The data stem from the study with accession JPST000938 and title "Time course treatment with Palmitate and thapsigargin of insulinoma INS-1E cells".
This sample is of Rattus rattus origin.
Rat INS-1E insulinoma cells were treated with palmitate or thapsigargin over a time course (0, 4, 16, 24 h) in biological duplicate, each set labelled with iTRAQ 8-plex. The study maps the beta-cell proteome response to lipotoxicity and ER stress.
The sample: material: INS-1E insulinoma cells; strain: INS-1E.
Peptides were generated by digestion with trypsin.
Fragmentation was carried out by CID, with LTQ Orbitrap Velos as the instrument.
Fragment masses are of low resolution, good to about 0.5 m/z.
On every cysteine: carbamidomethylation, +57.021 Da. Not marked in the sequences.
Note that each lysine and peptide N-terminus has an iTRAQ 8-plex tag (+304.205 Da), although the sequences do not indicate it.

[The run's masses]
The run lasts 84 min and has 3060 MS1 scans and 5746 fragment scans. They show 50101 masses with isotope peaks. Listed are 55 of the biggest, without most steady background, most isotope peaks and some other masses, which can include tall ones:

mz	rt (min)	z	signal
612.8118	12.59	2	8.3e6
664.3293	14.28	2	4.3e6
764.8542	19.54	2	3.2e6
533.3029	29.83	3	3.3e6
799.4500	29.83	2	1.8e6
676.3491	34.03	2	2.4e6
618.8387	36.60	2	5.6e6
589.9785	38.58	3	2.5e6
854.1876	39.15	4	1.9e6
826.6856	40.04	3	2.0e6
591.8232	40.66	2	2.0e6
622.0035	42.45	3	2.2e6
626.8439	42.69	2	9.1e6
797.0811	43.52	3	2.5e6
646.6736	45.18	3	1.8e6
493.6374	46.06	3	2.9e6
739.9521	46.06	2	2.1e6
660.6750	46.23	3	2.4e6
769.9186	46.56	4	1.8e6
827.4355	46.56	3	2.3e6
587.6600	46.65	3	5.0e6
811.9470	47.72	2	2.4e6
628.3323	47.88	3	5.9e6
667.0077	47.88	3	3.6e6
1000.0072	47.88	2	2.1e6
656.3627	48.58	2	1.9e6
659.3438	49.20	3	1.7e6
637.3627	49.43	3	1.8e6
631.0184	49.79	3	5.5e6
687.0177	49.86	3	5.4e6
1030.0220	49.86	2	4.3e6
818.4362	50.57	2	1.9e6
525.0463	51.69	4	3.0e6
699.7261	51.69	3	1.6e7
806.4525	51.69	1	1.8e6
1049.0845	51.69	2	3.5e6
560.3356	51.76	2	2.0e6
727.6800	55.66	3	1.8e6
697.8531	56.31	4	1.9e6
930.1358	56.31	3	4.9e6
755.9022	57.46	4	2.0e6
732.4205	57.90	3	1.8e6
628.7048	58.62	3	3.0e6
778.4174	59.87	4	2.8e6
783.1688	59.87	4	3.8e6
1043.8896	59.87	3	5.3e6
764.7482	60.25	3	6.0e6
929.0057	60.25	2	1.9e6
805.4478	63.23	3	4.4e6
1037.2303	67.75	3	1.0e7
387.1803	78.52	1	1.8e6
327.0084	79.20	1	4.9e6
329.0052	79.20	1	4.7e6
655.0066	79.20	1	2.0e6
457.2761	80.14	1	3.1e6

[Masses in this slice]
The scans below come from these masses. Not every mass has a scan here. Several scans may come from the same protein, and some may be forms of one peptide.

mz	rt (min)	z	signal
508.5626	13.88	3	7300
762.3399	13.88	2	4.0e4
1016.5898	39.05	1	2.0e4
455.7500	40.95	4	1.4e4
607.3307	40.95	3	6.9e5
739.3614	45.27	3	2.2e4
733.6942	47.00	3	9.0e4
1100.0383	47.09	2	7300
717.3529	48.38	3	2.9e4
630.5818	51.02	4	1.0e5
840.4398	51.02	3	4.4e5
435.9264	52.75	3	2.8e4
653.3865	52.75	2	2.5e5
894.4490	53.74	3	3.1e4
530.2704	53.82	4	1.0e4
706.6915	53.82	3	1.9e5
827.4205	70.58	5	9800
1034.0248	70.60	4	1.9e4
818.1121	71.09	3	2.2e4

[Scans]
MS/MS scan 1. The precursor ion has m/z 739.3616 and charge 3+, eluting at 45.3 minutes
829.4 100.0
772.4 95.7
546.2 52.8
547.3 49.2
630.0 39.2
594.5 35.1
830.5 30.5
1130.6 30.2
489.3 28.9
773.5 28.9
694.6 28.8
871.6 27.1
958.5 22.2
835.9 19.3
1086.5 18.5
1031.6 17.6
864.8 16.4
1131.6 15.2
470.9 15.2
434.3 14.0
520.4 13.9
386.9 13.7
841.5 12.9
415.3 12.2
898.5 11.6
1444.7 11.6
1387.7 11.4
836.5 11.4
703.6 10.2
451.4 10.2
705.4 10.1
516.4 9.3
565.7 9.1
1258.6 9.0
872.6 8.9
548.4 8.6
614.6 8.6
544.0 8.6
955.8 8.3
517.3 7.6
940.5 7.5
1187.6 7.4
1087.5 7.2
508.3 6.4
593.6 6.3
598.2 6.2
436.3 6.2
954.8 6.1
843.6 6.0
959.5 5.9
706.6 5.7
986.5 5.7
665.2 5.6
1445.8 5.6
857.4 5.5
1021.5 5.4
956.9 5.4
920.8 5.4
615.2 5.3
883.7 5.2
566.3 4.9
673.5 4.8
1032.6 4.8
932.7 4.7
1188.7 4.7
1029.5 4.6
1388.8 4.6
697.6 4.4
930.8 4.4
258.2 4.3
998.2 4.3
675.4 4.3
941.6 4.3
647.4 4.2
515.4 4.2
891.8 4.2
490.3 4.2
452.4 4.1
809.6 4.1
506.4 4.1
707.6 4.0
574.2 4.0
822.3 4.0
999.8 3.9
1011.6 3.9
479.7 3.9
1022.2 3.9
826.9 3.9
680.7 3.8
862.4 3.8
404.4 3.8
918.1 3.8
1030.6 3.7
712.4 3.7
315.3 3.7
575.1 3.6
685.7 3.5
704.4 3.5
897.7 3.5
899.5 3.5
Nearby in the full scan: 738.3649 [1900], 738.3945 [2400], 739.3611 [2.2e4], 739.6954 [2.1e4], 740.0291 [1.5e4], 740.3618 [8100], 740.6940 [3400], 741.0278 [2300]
Fragment matches:
489.3  y4
546.2  y5 +G
675.4  y6 +E
829.4  y8 +GP
415.3  y8++
958.5  y9 +E
479.7  y9++
1029.5  y10 +A
515.4  y10++
1086.5  y11 +G
544.0  y11++
673.5  y13++ +CV
1444.7  y14 +V
434.3  b1 +E
871.6  b5
1031.6  b6 +C
516.4  b6++
1130.6  b7 +V
1187.6  b8 +G
594.5  b8++
1258.6  b9 +A
630.0  b9++
1387.7  b10 +E
694.6  b10++
864.8  b14++
1021.5  b17++ +PGC
470.9  y9-H2O++
386.9  y7++ or b4++
772.4  y7 or b4
490.3  y4 13C
830.5  y8 13C
872.6  b5 13C
959.5  y9 13C
1030.6  y10 13C
1032.6  b6 13C
1087.5  y11 13C
1131.6  b7 13C
1188.7  b8 13C
1388.8  b10 13C
1445.8  y14 13C
Plausible peptides: {"ELPQVCVGAEGPEGPGCR": 0.99}

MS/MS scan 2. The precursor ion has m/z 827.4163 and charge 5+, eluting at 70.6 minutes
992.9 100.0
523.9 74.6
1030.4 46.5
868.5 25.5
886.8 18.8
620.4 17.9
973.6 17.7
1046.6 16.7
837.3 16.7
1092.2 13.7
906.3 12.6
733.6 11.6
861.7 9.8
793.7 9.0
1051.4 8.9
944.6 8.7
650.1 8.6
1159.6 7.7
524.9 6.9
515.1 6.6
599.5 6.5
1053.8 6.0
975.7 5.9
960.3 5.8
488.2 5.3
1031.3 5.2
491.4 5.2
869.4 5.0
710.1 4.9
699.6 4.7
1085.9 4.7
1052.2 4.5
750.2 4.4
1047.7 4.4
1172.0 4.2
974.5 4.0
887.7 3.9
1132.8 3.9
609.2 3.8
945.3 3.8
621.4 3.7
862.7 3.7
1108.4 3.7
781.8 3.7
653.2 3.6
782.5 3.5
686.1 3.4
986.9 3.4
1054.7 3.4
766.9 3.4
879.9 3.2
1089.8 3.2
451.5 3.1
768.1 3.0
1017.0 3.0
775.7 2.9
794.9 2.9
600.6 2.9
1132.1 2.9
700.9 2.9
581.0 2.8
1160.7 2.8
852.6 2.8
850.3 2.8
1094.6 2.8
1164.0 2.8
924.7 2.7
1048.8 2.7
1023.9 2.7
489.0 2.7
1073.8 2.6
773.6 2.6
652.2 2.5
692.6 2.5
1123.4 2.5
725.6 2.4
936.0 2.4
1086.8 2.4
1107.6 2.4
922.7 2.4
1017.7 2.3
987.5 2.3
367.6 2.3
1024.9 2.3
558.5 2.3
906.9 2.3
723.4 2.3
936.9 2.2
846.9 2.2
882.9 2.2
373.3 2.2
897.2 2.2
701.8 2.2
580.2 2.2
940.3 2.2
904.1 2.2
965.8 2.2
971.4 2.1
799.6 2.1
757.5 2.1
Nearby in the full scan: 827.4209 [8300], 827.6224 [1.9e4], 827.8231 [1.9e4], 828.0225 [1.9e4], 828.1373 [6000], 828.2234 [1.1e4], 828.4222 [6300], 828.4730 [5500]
Fragment matches:
650.1  y11++
793.7  y14++ +STV
837.3  y15++ +S
886.8  y16++ +V
1051.4  y19++ +DDV
868.5  y23+++
944.6  y25+++ +DI
973.6  y26+++ +S
491.4  b2 +SV
620.4  b3 +E
733.6  b4 +I
861.7  b5 +Q
975.7  b6 +N
1046.6  b7 +A
523.9  b7++
621.4  b3 13C
862.7  b5 13C
1047.7  b7 13C
Plausible peptides: {"SVEIQNALGSDIIM[+15.9949]QLDDVVSSTVTGPRVEEAM[+15.9949]HR": 0.99}

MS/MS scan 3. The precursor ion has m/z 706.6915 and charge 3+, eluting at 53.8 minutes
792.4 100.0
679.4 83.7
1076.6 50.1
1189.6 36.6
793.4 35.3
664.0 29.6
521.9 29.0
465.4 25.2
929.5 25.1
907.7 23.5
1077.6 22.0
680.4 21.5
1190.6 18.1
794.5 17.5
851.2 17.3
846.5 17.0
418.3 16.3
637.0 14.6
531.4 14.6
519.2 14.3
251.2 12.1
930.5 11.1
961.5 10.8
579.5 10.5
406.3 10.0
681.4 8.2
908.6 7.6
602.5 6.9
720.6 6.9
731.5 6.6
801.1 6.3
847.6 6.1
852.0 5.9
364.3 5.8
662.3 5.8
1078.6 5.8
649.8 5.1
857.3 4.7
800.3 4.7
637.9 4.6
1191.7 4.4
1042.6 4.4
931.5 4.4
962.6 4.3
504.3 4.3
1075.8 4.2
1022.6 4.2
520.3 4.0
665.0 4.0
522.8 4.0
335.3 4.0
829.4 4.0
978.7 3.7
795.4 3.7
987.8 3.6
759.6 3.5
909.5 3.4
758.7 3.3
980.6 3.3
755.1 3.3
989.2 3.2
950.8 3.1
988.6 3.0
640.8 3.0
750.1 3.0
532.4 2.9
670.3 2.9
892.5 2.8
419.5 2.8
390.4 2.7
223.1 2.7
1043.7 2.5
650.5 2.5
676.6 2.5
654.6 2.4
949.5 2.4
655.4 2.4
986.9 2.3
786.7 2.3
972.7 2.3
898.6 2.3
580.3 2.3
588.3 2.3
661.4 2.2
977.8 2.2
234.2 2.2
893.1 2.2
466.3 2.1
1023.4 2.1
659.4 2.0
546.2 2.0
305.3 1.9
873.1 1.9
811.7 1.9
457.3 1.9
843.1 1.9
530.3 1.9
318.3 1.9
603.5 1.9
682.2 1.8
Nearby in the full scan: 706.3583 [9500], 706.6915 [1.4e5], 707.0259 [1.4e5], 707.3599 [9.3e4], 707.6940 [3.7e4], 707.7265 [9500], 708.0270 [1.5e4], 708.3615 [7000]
Fragment matches:
335.3  y2 +CR
406.3  y3 +A
519.2  y4 +L
679.4  y5 +C
792.4  y6 +L
929.5  y7 +H
465.4  y7++
1042.6  y8 +L
521.9  y8++
579.5  y9++ +D
637.0  y10++ +D
851.2  y14++
418.3  b1 +L
531.4  b2 +L
602.5  b3 +A
731.5  b4 +E
846.5  b5 +D
961.5  b6 +D
1076.6  b7 +D
1189.6  b8 +L
664.0  b9++ +H
892.5  b13++
662.3  y5-NH3
390.4  a1
419.5  b1 13C
520.3  y4 13C
532.4  b2 13C
603.5  b3 13C
680.4  y5 13C
793.4  y6 13C
847.6  b5 13C
930.5  y7 13C
962.6  b6 13C
1043.7  y8 13C
1077.6  b7 13C
1190.6  b8 13C
Plausible peptides: {"LLAEDDDLHLCLACR": 0.99}

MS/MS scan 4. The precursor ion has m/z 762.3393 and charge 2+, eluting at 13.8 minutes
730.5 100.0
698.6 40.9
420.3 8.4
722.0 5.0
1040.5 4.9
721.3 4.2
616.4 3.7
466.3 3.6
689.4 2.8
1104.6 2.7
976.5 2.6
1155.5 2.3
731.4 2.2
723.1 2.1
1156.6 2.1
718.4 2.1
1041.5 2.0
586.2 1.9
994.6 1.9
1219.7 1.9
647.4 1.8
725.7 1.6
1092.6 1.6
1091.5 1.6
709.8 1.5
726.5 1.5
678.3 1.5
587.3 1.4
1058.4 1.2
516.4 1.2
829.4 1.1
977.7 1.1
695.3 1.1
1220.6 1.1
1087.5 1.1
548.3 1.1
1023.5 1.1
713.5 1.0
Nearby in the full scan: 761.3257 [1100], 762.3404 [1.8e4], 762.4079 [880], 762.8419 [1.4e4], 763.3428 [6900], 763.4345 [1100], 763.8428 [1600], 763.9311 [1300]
Fragment matches:
466.3  y4
976.5  y8
1104.6  y9 +Q
420.3  b1 +D
1040.5  b6-H2O
977.7  y8 13C
Plausible peptides: {"DQM[+15.9949]SM[+15.9949]EGFSR": 0.90}

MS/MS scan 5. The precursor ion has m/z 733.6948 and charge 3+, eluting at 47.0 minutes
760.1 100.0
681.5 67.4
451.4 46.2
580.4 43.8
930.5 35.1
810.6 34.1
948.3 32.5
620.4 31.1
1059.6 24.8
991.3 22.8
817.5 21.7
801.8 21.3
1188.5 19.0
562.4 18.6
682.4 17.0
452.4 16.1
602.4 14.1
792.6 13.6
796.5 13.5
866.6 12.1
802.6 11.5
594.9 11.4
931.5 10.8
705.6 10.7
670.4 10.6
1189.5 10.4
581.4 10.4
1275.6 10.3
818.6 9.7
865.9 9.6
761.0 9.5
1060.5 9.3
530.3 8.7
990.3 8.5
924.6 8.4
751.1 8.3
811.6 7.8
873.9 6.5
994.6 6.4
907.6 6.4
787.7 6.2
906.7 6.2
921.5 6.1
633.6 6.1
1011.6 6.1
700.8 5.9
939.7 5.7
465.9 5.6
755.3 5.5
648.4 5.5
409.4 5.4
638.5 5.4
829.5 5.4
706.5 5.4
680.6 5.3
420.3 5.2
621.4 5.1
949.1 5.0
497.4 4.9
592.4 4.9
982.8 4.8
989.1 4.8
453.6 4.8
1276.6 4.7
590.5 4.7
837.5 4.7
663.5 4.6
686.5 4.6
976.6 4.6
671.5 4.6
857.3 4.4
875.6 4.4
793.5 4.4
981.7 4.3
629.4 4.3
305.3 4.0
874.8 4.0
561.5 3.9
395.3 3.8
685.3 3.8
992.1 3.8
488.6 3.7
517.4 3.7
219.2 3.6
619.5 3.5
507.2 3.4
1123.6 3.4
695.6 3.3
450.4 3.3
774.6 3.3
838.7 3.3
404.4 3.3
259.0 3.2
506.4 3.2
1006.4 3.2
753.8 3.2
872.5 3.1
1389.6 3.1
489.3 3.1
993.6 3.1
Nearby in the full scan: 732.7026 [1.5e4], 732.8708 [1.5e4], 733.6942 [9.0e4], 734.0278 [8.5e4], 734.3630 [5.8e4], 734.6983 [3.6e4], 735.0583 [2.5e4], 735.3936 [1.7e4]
Fragment matches:
451.4  y1 +K
580.4  y2 +E
681.5  y3 +T
924.6  y5 +NE
1011.6  y6 +S
506.4  y6++
670.4  b2 +M[+15.9949]W[+31.9898]
817.5  b3 +F
930.5  b4 +L
1059.6  b5 +E
530.3  b5++
1188.5  b6 +E
594.9  b6++
1275.6  b7 +S
638.5  b7++
760.1  b9++ +NE
663.5  y3-H2O
907.6  y5-NH3
993.6  y6-H2O
751.1  b9-H2O++
810.6  b10++ or y4
581.4  y2 13C
671.5  b2 13C
682.4  y3 13C
818.6  b3 13C
931.5  b4 13C
1060.5  b5 13C
1189.5  b6 13C
1276.6  b7 13C
Plausible peptides: {"M[+15.9949]W[+31.9898]FLEESNETEK": 0.90}

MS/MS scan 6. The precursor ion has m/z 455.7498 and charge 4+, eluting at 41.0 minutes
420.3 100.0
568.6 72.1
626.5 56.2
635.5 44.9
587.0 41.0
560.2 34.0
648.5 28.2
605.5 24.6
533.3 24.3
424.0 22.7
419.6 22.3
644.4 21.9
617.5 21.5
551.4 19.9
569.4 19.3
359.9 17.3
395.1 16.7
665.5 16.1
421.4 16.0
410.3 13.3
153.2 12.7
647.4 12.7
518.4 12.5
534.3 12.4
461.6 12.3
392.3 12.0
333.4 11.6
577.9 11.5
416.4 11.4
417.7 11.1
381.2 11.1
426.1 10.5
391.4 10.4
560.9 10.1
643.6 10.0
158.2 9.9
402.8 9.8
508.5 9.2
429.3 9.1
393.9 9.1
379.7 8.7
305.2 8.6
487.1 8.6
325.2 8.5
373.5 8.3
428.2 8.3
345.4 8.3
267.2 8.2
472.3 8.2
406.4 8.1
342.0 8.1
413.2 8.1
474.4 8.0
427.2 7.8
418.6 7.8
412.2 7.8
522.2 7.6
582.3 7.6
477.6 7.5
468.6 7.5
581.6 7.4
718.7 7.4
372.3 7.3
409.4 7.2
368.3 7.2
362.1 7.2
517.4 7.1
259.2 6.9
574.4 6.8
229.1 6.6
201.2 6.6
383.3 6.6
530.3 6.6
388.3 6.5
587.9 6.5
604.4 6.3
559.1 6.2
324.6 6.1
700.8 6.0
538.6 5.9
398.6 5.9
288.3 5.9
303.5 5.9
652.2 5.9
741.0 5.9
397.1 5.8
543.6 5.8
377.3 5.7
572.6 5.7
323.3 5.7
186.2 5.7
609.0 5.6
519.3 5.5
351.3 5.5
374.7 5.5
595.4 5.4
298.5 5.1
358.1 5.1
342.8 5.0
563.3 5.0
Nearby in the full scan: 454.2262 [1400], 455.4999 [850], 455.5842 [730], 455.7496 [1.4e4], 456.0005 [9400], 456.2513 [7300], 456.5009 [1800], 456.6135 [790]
Fragment matches:
288.3  y2 +LR
416.4  y3 +Q
517.4  y4 +T
604.4  y5 +S
487.1  y8++ +RDP
587.0  y10++ +SL
644.4  y11++ +D
420.3  b1 +D
533.3  b2 +I
648.5  b3 +D
560.2  b7++
635.5  y11-H2O++
392.3  a1
421.4  b1 13C
Plausible peptides: {"DIDSLRDPSTQLR": 0.99}

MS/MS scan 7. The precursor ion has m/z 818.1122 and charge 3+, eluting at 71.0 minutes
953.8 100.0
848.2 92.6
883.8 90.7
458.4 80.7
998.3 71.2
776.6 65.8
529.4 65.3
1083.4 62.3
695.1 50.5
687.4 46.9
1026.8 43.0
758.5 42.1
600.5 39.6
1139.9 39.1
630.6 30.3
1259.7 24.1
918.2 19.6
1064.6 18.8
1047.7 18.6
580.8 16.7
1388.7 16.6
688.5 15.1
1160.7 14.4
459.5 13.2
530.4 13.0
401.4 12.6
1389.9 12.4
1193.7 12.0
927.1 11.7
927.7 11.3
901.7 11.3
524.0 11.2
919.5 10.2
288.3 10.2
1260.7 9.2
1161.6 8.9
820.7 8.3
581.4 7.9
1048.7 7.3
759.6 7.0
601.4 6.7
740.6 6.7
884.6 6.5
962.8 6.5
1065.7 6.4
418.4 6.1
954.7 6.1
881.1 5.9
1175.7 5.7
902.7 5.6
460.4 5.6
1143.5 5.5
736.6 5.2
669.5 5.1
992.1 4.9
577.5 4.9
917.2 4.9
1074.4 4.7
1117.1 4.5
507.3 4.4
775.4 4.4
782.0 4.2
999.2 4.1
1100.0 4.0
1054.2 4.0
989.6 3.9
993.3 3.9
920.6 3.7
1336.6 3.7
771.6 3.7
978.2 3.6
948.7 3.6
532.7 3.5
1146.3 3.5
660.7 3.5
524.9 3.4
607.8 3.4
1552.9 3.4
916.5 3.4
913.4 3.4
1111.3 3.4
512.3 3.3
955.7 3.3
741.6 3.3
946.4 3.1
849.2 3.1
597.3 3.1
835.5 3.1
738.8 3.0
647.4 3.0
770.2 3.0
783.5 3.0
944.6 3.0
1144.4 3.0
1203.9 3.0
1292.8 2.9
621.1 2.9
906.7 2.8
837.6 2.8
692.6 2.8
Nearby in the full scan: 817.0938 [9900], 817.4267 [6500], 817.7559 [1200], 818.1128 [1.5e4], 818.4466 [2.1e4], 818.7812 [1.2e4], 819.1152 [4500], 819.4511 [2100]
Fragment matches:
288.3  y2 +LR
401.4  y3 +L
529.4  y4 +Q
630.6  y5 +T
901.7  y8 +ATV
418.4  b1 +I
776.6  b13++
1026.8  b18++
1083.4  b19++ +L
1139.9  b20++ +L
512.3  y4-NH3
953.8  b17-H2O++
530.4  y4 13C
902.7  y8 13C
Plausible peptides: {"ICIMGESSGGALAATVTQLLR": 0.30}

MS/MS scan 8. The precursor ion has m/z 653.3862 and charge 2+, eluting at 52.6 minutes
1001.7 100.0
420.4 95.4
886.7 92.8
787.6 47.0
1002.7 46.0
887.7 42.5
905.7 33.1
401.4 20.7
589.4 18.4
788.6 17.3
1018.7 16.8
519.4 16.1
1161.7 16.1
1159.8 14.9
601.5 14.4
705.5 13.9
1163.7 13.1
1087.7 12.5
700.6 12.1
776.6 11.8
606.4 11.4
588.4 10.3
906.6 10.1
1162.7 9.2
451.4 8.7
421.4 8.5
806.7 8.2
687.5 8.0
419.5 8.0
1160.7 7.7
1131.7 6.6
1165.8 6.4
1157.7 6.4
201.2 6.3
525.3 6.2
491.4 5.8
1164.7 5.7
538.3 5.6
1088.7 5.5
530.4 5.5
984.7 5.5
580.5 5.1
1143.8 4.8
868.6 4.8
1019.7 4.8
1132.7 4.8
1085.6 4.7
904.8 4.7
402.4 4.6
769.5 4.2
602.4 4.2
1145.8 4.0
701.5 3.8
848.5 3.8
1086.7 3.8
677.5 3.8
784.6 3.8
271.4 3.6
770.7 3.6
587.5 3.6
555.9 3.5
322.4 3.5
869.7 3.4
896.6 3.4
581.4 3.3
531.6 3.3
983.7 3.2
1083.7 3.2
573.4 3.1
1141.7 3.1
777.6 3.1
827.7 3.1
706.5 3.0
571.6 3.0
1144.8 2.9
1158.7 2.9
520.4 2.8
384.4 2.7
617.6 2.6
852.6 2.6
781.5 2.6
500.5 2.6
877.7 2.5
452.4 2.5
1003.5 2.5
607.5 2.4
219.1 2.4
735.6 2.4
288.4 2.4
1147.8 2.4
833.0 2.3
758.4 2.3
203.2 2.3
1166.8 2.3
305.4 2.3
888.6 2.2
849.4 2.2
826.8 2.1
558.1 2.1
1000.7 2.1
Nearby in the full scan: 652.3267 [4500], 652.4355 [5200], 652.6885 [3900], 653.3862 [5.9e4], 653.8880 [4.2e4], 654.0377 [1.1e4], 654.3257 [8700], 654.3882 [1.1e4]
Fragment matches:
288.4  y2 +LR
401.4  y3 +L
530.4  y4 +E
601.5  y5 +A
700.6  y6 +V
787.6  y7 +S
886.7  y8 +V
420.4  b1 +D
519.4  b2 +V
606.4  b3 +S
705.5  b4 +V
776.6  b5 +A
905.7  b6 +E
1018.7  b7 +L
1131.7  b8 +L
384.4  y3-NH3
769.5  y7-H2O
868.6  y8-H2O
588.4  b3-H2O
687.5  b4-H2O
1000.7  b7-H2O
491.4  a2
677.5  a4
402.4  y3 13C
421.4  b1 13C
520.4  b2 13C
602.4  y5 13C
607.5  b3 13C
701.5  y6 13C
706.5  b4 13C
777.6  b5 13C
788.6  y7 13C
887.7  y8 13C
906.6  b6 13C
1019.7  b7 13C
1132.7  b8 13C
Plausible peptides: {"DVSVAELLR": 0.99}

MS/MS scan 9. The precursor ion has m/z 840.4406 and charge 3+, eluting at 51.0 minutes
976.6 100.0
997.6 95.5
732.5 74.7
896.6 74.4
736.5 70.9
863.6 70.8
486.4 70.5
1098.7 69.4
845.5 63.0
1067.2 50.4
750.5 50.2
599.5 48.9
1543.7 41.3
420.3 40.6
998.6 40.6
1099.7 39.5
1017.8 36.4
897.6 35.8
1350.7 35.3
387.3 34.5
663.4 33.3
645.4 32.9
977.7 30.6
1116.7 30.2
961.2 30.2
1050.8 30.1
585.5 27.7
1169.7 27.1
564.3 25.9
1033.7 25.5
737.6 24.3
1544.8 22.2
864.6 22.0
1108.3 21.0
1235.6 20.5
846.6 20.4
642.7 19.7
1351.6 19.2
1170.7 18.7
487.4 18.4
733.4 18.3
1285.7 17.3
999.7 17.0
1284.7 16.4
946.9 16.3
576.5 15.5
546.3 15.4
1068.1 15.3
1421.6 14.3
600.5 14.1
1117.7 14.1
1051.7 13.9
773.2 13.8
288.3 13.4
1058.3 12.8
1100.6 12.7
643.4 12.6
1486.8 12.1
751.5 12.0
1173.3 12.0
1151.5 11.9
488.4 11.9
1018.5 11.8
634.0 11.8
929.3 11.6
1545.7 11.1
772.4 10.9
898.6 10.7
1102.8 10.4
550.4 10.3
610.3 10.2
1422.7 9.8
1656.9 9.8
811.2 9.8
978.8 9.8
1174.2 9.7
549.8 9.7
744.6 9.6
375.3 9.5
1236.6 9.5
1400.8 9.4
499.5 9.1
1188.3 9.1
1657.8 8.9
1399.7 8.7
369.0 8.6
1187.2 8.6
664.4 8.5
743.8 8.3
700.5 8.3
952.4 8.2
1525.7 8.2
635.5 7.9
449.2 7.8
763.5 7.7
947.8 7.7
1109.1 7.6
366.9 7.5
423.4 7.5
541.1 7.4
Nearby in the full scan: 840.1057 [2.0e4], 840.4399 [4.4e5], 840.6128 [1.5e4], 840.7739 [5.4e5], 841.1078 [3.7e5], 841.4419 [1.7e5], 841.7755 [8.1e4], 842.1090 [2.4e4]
Fragment matches:
288.3  y2 +LR
387.3  y3 +V
486.4  y4 +V
599.5  y5 +I
736.5  y6 +H
369.0  y6++
896.6  y7 +C
997.6  y8 +T
499.5  y8++
1098.7  y9 +T
549.8  y9++
1169.7  y10 +A
585.5  y10++
1284.7  y11 +D
1399.7  y12 +D
700.5  y12++
1486.8  y13 +S
743.8  y13++
1543.7  y14 +G
772.4  y14++
1656.9  y15 +L
929.3  y17++ +SI
1050.8  y20++ +GSV
420.3  b1 +D
564.3  b3 +GS
663.4  b4 +V
750.5  b5 +S
863.6  b6 +I
976.6  b7 +L
1033.7  b8 +G
1235.6  b10 +SD
1350.7  b11 +D
1421.6  b12 +A
961.2  b16++
1017.8  b17++ +I
1067.2  b18++ +V
1116.7  b19++ +V
1173.3  b20++ +L
576.5  y10-H2O++
763.5  y14-H2O++
645.4  b4-H2O
732.5  b5-H2O
845.5  b6-H2O
635.5  a4
487.4  y4 13C
600.5  y5 13C
664.4  b4 13C
733.4  b5-H2O 13C
737.6  y6 13C
751.5  b5 13C
846.6  b6-H2O 13C
864.6  b6 13C
897.6  y7 13C
977.7  b7 13C
998.6  y8 13C
1099.7  y9 13C
1170.7  y10 13C
1236.6  b10 13C
1351.6  b11 13C
1400.8  y12 13C
1422.7  b12 13C
1544.8  y14 13C
1657.8  y15 13C
Plausible peptides: {"DGSVSILGSDDATTCHIVVLR": 0.99}

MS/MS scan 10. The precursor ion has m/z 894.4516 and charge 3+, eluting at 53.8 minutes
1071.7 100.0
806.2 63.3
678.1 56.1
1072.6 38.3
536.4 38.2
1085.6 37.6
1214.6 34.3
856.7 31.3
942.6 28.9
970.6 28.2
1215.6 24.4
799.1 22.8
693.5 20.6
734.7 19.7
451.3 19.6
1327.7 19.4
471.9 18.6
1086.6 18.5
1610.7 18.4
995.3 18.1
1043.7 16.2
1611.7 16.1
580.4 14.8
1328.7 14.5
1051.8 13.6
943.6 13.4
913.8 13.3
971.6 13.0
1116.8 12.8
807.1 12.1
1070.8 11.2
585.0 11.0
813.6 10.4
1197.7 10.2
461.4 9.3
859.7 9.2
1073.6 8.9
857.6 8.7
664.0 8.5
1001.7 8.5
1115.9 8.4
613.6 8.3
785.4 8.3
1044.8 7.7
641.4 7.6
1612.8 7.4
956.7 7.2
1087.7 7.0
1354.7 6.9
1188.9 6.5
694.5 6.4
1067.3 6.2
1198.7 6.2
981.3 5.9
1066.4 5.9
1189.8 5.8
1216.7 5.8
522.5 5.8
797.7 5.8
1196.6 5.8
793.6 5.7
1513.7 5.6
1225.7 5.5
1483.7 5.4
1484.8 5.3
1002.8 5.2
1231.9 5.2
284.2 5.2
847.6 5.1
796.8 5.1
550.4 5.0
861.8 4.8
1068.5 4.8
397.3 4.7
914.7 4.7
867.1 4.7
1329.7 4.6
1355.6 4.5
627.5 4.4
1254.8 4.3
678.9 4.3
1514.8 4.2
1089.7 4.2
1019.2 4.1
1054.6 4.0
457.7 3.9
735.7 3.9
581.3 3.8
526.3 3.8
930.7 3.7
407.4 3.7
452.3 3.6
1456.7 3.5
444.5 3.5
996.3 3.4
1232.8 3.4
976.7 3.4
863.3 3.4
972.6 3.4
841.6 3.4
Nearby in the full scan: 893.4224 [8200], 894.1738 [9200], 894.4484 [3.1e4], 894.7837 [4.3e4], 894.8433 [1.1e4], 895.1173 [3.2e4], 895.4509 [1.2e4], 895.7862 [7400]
Fragment matches:
451.3  y3 +YLR
580.4  y4 +E
693.5  y5 +L
970.6  y7 +NY
1085.6  y8 +D
1214.6  y9 +E
1327.7  y10 +L
1456.7  y11 +E
1513.7  y12 +G
1610.7  y13 +P
806.2  y13++
1019.2  y17++
461.4  b1 +R
813.6  b5
407.4  b5++
942.6  b6 +E
471.9  b6++
1071.7  b7 +E
536.4  b7++
585.0  b8++ +P
1225.7  b9 +G
613.6  b9++
1354.7  b10 +E
678.1  b10++
734.7  b11++ +L
799.1  b12++ +E
913.8  b14++ +DN
995.3  b15++ +Y
1051.8  b16++ +L
1115.9  b17++ +E
1196.6  y9-H2O
627.5  b3-H2O
1054.6  b7-NH3
856.7  b13++ or y6
1197.7  b18++ or a9
452.3  y3 13C
581.3  y4 13C
694.5  y5 13C
943.6  b6 13C
971.6  y7 13C
1072.6  b7 13C
1086.6  y8 13C
1215.6  y9 13C
1328.7  y10 13C
1355.6  b10 13C
1514.8  y12 13C
1611.7  y13 13C
Plausible peptides: {"RPSPAEEPGELEDNYLEYLR": 0.99}

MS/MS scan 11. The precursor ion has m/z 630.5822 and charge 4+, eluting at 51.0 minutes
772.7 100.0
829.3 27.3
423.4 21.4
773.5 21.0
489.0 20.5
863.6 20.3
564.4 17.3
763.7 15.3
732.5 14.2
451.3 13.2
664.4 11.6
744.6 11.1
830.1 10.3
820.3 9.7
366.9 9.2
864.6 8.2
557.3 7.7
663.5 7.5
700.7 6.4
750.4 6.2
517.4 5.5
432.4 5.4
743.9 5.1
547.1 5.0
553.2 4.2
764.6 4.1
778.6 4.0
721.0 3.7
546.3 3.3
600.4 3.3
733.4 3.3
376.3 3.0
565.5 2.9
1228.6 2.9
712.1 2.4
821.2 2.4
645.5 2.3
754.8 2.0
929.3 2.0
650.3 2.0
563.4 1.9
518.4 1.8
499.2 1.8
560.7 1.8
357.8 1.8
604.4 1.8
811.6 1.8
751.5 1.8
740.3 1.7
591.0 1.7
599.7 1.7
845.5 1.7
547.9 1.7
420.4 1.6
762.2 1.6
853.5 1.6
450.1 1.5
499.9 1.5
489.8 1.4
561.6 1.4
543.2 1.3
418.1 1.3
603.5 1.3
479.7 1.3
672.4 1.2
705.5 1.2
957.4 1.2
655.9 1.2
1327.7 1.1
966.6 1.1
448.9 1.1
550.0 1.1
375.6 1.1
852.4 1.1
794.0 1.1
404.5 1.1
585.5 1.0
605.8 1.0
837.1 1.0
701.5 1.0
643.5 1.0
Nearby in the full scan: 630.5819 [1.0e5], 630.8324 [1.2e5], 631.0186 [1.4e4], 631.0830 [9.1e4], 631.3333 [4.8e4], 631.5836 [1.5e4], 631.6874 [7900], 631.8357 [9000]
The same neutral mass as scan 9, in a different charge state and at about the same time. Recurring here: scan 9's b3, b4, b5, b6, y12++, y13++ and y14++.
Fragment matches:
700.7  y12++
743.9  y13++ +S
772.7  y14++ +G
829.3  y15++ +L
553.2  y15+++
564.4  b3 +DGS
663.5  b4 +V
750.4  b5 +S
863.6  b6 +I
489.0  b7++ +L
763.7  y14-H2O++
820.3  y15-H2O++
546.3  b3-H2O
645.5  b4-H2O
732.5  b5-H2O
565.5  b3 13C
733.4  b5-H2O 13C
751.5  b5 13C
864.6  b6 13C
Plausible peptides: {"DGSVSILGSDDATTCHIVVLR": 0.99}

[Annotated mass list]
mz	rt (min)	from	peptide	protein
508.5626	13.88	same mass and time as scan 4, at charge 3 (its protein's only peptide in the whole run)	DQM[+15.9949]SM[+15.9949]EGFSR	Plcb3 (rests on one peptide)
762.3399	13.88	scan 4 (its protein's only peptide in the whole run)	DQM[+15.9949]SM[+15.9949]EGFSR	Plcb3 (rests on one peptide)
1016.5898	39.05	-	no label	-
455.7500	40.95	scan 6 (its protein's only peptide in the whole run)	DIDSLRDPSTQLR	Igf2r (rests on one peptide)
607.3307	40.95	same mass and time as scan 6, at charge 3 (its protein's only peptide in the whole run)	DIDSLRDPSTQLR	Igf2r (rests on one peptide)
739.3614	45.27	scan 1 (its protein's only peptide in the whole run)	ELPQVCVGAEGPEGPGCR	Map4k2 (rests on one peptide)
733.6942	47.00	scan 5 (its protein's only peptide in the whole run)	M[+15.9949]W[+31.9898]FLEESNETEK	Vps13a (rests on one peptide)
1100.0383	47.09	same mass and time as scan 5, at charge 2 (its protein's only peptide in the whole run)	M[+15.9949]W[+31.9898]FLEESNETEK	Vps13a (rests on one peptide)
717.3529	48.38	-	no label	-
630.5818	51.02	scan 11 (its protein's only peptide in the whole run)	DGSVSILGSDDATTCHIVVLR	Ntan1 (rests on one peptide)
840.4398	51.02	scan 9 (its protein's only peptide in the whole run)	DGSVSILGSDDATTCHIVVLR	Ntan1 (rests on one peptide)
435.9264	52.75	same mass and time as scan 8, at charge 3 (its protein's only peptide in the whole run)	DVSVAELLR	Polr3d (rests on one peptide)
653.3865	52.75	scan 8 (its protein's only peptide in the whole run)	DVSVAELLR	Polr3d (rests on one peptide)
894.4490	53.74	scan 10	RPSPAEEPGELEDNYLEYLR	Fhip1b
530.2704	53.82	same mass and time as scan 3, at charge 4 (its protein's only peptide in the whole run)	LLAEDDDLHLCLACR	Hsd17b7 (rests on one peptide)
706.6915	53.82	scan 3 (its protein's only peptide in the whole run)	LLAEDDDLHLCLACR	Hsd17b7 (rests on one peptide)
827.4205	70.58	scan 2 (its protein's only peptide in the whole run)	SVEIQNALGSDIIM[+15.9949]QLDDVVSSTVTGPRVEEAM[+15.9949]HR	Qtrt1 (rests on one peptide)
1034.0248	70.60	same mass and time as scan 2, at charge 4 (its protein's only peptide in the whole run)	SVEIQNALGSDIIM[+15.9949]QLDDVVSSTVTGPRVEEAM[+15.9949]HR	Qtrt1 (rests on one peptide)
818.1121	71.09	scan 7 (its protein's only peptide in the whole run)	ICIMGESSGGALAATVTQLLR (only a guess)	Aadacl2l, if the peptide is right (rests on one peptide)